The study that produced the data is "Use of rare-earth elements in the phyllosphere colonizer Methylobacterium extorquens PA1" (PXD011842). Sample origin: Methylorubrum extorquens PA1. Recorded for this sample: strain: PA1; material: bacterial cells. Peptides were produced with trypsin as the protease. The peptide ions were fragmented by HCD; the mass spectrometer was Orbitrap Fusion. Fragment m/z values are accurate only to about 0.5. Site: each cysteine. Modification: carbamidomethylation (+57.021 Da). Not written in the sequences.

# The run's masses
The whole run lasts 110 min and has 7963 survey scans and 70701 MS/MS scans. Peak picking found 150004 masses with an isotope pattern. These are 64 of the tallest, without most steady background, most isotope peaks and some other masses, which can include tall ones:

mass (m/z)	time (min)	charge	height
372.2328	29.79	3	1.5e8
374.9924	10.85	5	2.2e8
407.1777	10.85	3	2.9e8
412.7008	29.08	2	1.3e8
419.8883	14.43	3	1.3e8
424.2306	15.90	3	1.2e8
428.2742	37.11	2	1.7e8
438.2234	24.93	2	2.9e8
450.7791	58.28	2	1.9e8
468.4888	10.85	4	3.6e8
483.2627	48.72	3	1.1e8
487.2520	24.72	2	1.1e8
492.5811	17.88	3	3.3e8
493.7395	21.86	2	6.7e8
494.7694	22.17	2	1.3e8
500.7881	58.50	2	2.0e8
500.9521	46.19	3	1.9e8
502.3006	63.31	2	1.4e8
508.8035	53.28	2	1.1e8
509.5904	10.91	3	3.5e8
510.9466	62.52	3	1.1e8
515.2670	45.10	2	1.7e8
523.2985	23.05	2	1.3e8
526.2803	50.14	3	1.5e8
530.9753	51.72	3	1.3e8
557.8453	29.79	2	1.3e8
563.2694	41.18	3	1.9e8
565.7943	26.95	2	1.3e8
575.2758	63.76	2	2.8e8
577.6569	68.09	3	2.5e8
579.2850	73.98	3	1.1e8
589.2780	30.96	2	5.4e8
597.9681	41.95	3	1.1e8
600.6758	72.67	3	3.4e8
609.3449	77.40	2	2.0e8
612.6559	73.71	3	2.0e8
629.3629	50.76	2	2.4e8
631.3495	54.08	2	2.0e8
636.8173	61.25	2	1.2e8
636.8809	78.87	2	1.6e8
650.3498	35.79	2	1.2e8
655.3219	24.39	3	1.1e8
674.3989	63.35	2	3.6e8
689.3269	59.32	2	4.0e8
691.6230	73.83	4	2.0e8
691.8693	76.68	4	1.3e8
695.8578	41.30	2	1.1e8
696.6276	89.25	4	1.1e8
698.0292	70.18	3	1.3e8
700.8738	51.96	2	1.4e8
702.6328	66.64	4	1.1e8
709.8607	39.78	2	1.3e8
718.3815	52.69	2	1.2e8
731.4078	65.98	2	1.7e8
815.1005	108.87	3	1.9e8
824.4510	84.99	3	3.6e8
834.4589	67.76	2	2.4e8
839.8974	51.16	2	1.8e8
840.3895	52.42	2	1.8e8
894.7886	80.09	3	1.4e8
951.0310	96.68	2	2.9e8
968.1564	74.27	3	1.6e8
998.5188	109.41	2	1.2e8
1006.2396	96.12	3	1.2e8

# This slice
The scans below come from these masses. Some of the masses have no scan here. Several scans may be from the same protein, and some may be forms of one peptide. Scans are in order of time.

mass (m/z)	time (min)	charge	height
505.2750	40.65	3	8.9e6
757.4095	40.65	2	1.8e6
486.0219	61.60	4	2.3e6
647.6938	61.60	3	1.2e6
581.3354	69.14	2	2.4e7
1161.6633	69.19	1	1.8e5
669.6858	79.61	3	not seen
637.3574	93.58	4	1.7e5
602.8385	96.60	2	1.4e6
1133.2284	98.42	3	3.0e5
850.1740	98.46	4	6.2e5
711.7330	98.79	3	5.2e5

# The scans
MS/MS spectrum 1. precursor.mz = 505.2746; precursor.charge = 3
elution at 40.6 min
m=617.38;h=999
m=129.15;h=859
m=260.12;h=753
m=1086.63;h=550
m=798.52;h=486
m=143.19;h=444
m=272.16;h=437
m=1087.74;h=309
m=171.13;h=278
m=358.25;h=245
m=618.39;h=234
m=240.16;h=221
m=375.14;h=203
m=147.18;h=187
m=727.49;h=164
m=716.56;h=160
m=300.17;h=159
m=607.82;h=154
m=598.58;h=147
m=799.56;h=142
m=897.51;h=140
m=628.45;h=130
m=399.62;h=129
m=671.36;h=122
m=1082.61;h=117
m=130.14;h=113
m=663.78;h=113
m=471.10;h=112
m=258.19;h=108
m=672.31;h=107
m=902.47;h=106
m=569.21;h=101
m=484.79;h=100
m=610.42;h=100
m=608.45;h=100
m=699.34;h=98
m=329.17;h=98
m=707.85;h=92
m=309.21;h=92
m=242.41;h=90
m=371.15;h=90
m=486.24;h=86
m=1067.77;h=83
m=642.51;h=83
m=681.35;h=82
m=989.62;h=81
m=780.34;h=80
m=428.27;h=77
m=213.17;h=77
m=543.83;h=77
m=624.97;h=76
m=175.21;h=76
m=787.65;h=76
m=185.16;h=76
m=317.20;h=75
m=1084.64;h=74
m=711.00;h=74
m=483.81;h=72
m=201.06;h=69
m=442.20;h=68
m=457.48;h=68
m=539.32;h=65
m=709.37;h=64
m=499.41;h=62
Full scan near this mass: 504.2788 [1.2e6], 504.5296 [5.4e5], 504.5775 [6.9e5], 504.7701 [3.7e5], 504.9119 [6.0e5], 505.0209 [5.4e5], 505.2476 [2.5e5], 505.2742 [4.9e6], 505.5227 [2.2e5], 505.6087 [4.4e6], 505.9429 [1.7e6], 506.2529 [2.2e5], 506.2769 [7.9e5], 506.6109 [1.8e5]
Best hit: VAEKPSDAVIEDIK
Estimated confidence: very high, 99%
Also possible: none
Protein: ATP synthase subunit delta (atpH, A9W2R4, Methylorubrum extorquens)
Ions assigned: 129.15 -> y1-H2O | 143.19 -> a2 | 147.18 -> y1 | 171.13 -> b2 | 260.12 -> y2 | 272.16 -> a3 | 300.17 -> b3 | 309.21 -> y5++ | 358.25 -> y3-NH3 | 375.14 -> y3 | 399.62 -> b8++ or y11-H2O+++ | 428.27 -> b4 | 486.24 -> y4-H2O or y9-H2O++ | 499.41 -> precursor-H2O+++ | 543.83 -> y10++ | 607.82 -> y11++ | 617.38 -> y5 | 618.39 -> y5 isotope | 707.85 -> y13++ | 709.37 -> b7-H2O | 716.56 -> y6 | 727.49 -> b7 | 780.34 -> b8-H2O | 787.65 -> y7 | 798.52 -> b8 | 799.56 -> b8 isotope | 897.51 -> b9 | 902.47 -> y8 | 989.62 -> y9 | 1086.63 -> y10 | 1087.74 -> y10 isotope

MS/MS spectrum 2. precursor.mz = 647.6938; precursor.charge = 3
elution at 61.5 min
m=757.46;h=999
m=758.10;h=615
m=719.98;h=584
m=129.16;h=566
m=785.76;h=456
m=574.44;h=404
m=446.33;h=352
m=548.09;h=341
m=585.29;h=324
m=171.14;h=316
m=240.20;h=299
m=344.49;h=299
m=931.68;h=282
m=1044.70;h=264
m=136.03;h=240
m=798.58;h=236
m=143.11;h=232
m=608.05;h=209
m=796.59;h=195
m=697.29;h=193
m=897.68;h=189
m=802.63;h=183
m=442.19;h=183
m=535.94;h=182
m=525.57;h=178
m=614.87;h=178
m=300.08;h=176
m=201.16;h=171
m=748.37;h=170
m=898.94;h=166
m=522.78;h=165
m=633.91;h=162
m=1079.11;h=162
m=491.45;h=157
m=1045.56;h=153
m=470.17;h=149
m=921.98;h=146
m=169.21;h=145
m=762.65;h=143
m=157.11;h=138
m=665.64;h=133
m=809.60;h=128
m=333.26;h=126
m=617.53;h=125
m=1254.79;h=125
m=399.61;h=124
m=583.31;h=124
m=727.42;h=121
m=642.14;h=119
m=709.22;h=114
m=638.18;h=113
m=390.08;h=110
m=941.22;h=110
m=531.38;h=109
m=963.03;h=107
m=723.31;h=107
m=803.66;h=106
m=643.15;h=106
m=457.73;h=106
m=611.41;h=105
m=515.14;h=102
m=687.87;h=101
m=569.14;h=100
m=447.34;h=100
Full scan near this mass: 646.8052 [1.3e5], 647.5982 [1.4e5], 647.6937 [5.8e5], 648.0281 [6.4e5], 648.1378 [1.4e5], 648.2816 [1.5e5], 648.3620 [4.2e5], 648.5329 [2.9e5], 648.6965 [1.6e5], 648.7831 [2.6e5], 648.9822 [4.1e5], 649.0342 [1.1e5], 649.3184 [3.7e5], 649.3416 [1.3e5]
Compared with scan 1, this peptide measures about 427.26 Da heavier. Recurring here: scan 1's b2, b7, b8 and b9. Shifted by that mass, divided by the ion's charge: that scan's y1 to 574.44 (y5 here), y3 to 802.63 (y7 here), y5 to 1044.70 (y9 here), y10++ to 757.46 (y14++ here).
Best hit: VAEKPSDAVIEDIKASLR
Estimated confidence: very high, 99%
Also possible: none
Protein: ATP synthase subunit delta (atpH, A9W2R4, Methylorubrum extorquens)
Ions assigned: 171.14 -> b2 | 344.49 -> y6++ | 446.33 -> y4 | 447.34 -> y4 isotope | 525.57 -> b5 | 548.09 -> y15+++ | 574.44 -> y5 | 608.05 -> y11++ | 642.14 -> precursor-H2O+++ | 665.64 -> y12++ | 709.22 -> y13++ | 727.42 -> b7 | 757.46 -> y14++ | 798.58 -> b8 | 802.63 -> y7 | 803.66 -> y7 isotope | 897.68 -> b9 | 921.98 -> y17++ | 931.68 -> y8 | 1044.70 -> y9 | 1045.56 -> y9 isotope | 1254.79 -> b12

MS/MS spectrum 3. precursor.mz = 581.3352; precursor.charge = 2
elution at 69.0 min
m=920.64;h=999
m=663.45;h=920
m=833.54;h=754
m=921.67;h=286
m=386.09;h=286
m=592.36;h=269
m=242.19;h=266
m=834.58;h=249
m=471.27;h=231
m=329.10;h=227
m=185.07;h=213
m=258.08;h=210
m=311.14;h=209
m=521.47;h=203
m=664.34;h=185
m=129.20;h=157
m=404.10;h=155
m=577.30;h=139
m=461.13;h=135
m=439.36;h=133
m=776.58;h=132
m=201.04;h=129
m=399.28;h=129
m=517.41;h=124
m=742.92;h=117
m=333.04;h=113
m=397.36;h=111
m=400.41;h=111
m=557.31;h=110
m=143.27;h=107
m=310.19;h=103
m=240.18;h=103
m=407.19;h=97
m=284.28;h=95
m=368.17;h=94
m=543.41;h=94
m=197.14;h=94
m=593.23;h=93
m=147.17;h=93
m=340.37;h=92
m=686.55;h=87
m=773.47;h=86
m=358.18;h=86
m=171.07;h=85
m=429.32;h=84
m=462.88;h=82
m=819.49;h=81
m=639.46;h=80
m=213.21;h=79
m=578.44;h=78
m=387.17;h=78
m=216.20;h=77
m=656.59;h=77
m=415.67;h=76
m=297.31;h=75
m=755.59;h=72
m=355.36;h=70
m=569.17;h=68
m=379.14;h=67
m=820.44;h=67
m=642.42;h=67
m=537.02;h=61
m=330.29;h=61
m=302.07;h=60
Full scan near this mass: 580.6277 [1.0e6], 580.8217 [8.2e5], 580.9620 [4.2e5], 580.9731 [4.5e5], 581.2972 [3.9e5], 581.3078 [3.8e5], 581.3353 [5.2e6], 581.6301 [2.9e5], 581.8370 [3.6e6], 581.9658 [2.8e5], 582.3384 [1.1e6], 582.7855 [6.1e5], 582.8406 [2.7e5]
Best hit: AGISGLAANFIK
Estimated confidence: very high, 99%
Also possible: none
Protein: ATP synthase subunit delta (atpH, A9W2R4, Methylorubrum extorquens)
Ions assigned: 129.20 -> b2 | 147.17 -> y1 | 242.19 -> b3 | 311.14 -> b4-H2O | 329.10 -> b4 | 358.18 -> a5 | 368.17 -> b5-H2O | 386.09 -> b5 | 387.17 -> b5 isotope | 407.19 -> y3 | 517.41 -> y10++ | 521.47 -> y4 | 537.02 -> y11-H2O++ | 592.36 -> y5 | 593.23 -> y5 isotope | 663.45 -> y6 | 664.34 -> y6 isotope | 755.59 -> b9 | 776.58 -> y7 | 833.54 -> y8 | 834.58 -> y8 isotope | 920.64 -> y9 | 921.67 -> y9 isotope

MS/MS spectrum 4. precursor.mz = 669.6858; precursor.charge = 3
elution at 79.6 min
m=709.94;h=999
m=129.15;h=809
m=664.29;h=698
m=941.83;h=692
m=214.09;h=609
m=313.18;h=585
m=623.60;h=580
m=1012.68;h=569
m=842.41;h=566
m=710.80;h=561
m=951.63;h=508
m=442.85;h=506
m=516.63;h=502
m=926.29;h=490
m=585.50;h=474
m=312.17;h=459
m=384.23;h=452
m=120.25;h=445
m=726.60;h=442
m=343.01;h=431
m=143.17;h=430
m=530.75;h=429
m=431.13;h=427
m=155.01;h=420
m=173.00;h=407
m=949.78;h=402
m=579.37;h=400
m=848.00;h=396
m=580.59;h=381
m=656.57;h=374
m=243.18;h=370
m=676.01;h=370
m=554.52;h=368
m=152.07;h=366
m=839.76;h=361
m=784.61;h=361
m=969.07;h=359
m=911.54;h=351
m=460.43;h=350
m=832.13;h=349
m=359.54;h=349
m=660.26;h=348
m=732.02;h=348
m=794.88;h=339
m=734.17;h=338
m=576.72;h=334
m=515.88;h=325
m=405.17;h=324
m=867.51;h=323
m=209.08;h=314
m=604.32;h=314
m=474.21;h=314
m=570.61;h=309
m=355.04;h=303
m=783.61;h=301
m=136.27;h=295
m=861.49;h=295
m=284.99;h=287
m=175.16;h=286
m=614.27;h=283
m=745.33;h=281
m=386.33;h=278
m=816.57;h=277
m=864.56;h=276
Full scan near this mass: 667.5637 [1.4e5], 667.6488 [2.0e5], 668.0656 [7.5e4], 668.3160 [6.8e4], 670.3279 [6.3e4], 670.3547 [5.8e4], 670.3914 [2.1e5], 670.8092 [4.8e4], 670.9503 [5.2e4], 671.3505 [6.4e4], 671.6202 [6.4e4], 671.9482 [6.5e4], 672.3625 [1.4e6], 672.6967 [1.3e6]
Best hit: VNVEFPEAGLTLAMTMRK
Estimated confidence: high, 90%
Also possible: none
Protein: Histidine kinase (KEC54_05010, A0AAX3WL86, Methylorubrum extorquens)
Ions assigned: 120.25 -> imm F | 214.09 -> b2 | 284.99 -> a3 or y2-H2O | 313.18 -> b3 | 579.37 -> b11++ | 709.94 -> y13++ | 783.61 -> y14++ | 848.00 -> y15++ | 951.63 -> y8

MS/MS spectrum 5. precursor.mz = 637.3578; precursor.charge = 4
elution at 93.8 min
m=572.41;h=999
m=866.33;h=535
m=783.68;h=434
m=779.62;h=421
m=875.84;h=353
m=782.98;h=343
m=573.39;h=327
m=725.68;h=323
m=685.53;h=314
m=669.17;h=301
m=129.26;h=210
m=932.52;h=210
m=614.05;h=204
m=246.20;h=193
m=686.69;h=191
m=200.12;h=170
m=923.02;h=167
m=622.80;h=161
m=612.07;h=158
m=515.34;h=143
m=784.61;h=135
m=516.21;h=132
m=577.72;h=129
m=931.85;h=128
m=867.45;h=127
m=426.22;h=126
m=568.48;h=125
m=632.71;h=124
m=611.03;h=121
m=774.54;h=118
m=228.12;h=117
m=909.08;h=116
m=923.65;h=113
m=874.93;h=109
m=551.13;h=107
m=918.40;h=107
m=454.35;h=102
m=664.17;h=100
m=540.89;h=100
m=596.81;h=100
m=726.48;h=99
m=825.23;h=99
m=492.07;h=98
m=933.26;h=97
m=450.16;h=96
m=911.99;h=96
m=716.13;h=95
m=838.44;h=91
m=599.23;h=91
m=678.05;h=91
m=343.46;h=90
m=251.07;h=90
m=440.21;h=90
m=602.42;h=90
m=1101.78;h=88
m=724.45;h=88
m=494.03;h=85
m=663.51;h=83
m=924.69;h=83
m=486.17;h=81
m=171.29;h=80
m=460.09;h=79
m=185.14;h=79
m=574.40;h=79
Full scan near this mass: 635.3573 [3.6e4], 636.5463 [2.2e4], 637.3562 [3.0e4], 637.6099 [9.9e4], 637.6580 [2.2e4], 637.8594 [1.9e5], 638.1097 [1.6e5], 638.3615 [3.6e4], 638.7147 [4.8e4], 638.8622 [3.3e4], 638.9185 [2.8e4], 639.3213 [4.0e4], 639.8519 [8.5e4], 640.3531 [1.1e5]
Best hit: DVAKSEIDLDLHIDPSLIGGIVVK
Estimated confidence: very high, 99%
Also possible: none
Protein: ATP synthase subunit delta (atpH, A9W2R4, Methylorubrum extorquens)
Ions assigned: 228.12 -> y2-H2O | 246.20 -> y2 | 251.07 -> b5++ | 343.46 -> y7++ | 450.16 -> y13+++ | 492.07 -> y10++ | 515.34 -> y5 | 572.41 -> y6 | 573.39 -> y6 isotope | 602.42 -> y17+++ or a6 | 669.17 -> b12++ | 685.53 -> y7 | 725.68 -> b13++ | 779.62 -> y15-H2O++ | 782.98 -> b14++ | 874.93 -> b16++ | 931.85 -> b17++ | 1101.78 -> b21++

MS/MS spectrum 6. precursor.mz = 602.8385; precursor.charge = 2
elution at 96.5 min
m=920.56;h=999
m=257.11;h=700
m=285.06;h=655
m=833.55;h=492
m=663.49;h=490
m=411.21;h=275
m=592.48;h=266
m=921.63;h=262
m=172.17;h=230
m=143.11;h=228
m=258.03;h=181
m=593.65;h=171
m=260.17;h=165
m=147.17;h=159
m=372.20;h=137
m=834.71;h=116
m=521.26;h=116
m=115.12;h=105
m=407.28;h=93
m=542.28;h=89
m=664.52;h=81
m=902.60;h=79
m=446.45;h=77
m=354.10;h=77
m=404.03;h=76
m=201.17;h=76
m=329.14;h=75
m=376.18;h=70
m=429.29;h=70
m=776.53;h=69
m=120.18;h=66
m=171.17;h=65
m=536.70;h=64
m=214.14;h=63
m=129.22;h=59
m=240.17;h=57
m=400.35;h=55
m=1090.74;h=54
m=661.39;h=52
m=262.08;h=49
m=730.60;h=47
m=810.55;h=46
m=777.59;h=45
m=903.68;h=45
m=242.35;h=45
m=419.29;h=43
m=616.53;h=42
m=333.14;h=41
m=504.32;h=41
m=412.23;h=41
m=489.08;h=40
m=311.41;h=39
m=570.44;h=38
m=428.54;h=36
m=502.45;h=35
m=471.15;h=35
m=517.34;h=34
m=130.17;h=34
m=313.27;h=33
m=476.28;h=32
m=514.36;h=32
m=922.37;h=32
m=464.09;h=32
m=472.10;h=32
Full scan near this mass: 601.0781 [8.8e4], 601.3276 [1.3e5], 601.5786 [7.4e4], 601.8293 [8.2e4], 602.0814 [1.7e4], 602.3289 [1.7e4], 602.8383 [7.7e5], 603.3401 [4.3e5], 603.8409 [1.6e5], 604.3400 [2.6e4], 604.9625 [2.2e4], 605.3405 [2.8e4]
Against scan 3, the neutral mass is about 43.01 Da heavier. The peaks in common include that scan's y3, y4, y5, y6, y7, y8, y9 and y10++. Shifted by that mass: that scan's b2 to 172.17, b3 to 285.06, b4 to 372.20, b5 to 429.29.
Best hit: (carb)-AGISGLAANFIK
Estimated confidence: high, 90%
Also possible: none
Protein: ATP synthase subunit delta (atpH, A9W2R4, Methylorubrum extorquens)
Ions assigned: 115.12 -> b1 | 120.18 -> imm F | 129.22 -> y1-H2O | 147.17 -> y1 | 172.17 -> b2 | 257.11 -> a3 | 260.17 -> y2 | 285.06 -> b3 | 372.20 -> b4 | 407.28 -> y3 | 411.21 -> b5-H2O | 429.29 -> b5 | 504.32 -> y4-NH3 | 514.36 -> a6 | 517.34 -> y10++ | 521.26 -> y4 | 542.28 -> b6 | 592.48 -> y5 | 663.49 -> y6 | 664.52 -> y6 isotope | 776.53 -> y7 | 833.55 -> y8 | 834.71 -> y8 isotope | 902.60 -> y9-H2O | 903.68 -> y9-H2O isotope | 920.56 -> y9 | 921.63 -> y9 isotope | 1090.74 -> y11

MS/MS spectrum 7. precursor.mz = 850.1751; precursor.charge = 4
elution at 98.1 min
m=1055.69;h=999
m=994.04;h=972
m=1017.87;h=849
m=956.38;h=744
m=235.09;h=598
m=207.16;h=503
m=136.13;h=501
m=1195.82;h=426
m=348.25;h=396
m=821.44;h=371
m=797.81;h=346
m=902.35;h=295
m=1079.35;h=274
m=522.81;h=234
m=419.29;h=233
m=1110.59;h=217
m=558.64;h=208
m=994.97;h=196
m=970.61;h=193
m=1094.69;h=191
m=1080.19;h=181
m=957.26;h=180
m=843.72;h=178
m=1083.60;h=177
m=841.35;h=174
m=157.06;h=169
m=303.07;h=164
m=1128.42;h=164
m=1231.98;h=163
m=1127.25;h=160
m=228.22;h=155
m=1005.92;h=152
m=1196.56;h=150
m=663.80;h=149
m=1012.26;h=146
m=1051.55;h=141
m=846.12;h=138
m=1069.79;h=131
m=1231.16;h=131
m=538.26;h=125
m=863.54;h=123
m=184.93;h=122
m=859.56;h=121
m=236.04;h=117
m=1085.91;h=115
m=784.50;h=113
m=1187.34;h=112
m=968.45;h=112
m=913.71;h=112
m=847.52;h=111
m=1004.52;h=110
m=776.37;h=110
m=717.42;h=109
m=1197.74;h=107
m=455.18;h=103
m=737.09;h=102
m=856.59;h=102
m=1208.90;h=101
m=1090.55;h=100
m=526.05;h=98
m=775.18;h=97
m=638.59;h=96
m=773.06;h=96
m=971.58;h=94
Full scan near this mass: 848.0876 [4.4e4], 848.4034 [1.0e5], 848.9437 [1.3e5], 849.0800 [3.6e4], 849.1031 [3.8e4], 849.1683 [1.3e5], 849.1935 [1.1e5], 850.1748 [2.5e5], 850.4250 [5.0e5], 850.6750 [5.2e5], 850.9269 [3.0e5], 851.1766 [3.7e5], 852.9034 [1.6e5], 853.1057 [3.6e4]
Best hit: YALALYELAHDQGQVDDVAKNLDAFDALYR
Estimated confidence: very high, 99%
Also possible: none
Protein: ATP synthase subunit delta (atpH, A9W2R4, Methylorubrum extorquens)
Ions assigned: 136.13 -> imm Y | 207.16 -> a2 | 235.09 -> b2 | 348.25 -> b3 | 419.29 -> b4 | 784.50 -> y6 | 797.81 -> y21+++ | 821.44 -> y22+++ | 863.54 -> y15++ | 956.38 -> y25+++ | 970.61 -> y8 | 971.58 -> y8 isotope | 994.04 -> y26+++ | 1017.87 -> y27+++ | 1055.69 -> y28+++ | 1069.79 -> y19++ | 1083.60 -> y9 | 1127.25 -> y20++ | 1195.82 -> y21++ | 1231.16 -> y22++

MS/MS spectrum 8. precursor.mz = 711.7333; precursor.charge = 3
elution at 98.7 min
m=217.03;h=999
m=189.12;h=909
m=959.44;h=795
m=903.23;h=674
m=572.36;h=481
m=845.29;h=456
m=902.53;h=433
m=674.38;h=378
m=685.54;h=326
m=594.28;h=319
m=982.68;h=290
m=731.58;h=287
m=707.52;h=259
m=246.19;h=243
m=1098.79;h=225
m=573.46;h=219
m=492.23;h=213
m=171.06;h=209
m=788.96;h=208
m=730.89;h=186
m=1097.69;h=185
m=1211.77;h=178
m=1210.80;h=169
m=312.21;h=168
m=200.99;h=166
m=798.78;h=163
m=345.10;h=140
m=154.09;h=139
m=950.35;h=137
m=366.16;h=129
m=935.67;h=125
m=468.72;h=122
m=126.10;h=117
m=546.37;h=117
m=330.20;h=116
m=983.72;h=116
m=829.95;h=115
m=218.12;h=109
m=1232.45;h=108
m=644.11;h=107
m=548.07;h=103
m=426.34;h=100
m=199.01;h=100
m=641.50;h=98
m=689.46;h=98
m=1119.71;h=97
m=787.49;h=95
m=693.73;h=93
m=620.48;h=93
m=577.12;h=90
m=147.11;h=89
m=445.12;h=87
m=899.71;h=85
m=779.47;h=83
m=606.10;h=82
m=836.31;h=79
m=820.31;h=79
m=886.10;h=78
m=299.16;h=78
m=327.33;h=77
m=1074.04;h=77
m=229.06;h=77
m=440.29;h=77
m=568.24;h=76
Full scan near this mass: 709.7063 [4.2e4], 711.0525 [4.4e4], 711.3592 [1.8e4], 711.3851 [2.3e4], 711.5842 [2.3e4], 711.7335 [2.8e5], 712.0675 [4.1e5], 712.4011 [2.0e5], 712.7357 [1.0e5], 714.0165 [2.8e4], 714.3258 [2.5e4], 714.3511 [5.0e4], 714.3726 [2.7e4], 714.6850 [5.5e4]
Relative to scan 5, the neutral mass is about 413.22 Da lighter. The peaks in common include that scan's y2, y6, y7 and y10++.
Best hit: SEIDLDLHIDPSLIGGIVVK
Estimated confidence: very high, 99%
Also possible: none
Protein: ATP synthase subunit delta (atpH, A9W2R4, Methylorubrum extorquens)
Ions assigned: 147.11 -> y1 | 189.12 -> a2 | 199.01 -> b2-H2O | 217.03 -> b2 | 246.19 -> y2 | 312.21 -> b3-H2O | 327.33 -> y3-H2O | 330.20 -> b3 | 440.29 -> y4-H2O | 445.12 -> b4 | 492.23 -> y10++ | 572.36 -> y6 | 573.46 -> y6 isotope | 606.10 -> y12++ | 674.38 -> y13++ | 685.54 -> y7 | 730.89 -> y14++ | 779.47 -> y15-H2O++ | 788.96 -> y15++ | 845.29 -> y16++ | 886.10 -> b17-H2O++ | 902.53 -> y17++ | 935.67 -> b18-H2O++ | 959.44 -> y18++ | 982.68 -> y10 | 983.72 -> y10 isotope | 1097.69 -> y11 | 1210.80 -> y12

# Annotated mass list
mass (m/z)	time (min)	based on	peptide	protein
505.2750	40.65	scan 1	VAEKPSDAVIEDIK	atpH
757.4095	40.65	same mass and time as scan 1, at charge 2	VAEKPSDAVIEDIK	atpH
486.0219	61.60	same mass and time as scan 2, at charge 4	VAEKPSDAVIEDIKASLR	atpH
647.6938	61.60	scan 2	VAEKPSDAVIEDIKASLR	atpH
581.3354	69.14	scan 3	AGISGLAANFIK	atpH
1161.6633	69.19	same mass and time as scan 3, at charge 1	AGISGLAANFIK	atpH
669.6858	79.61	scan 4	VNVEFPEAGLTLAMTMRK	Histidine kinase (A0AAX3WL86)
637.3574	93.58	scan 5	DVAKSEIDLDLHIDPSLIGGIVVK	atpH
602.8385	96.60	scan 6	(carb)-AGISGLAANFIK	atpH
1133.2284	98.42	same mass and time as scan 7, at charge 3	YALALYELAHDQGQVDDVAKNLDAFDALYR	atpH
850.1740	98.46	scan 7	YALALYELAHDQGQVDDVAKNLDAFDALYR	atpH
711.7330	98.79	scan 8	SEIDLDLHIDPSLIGGIVVK	atpH

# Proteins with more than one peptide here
- Scans 1, 2, 3, 5, 6, 7 and 8: 6 peptides of ATP synthase subunit delta (atpH, A9W2R4, Methylorubrum extorquens). These scans cover residues 18-47, 77-88 and 123-164 of its 189 residues.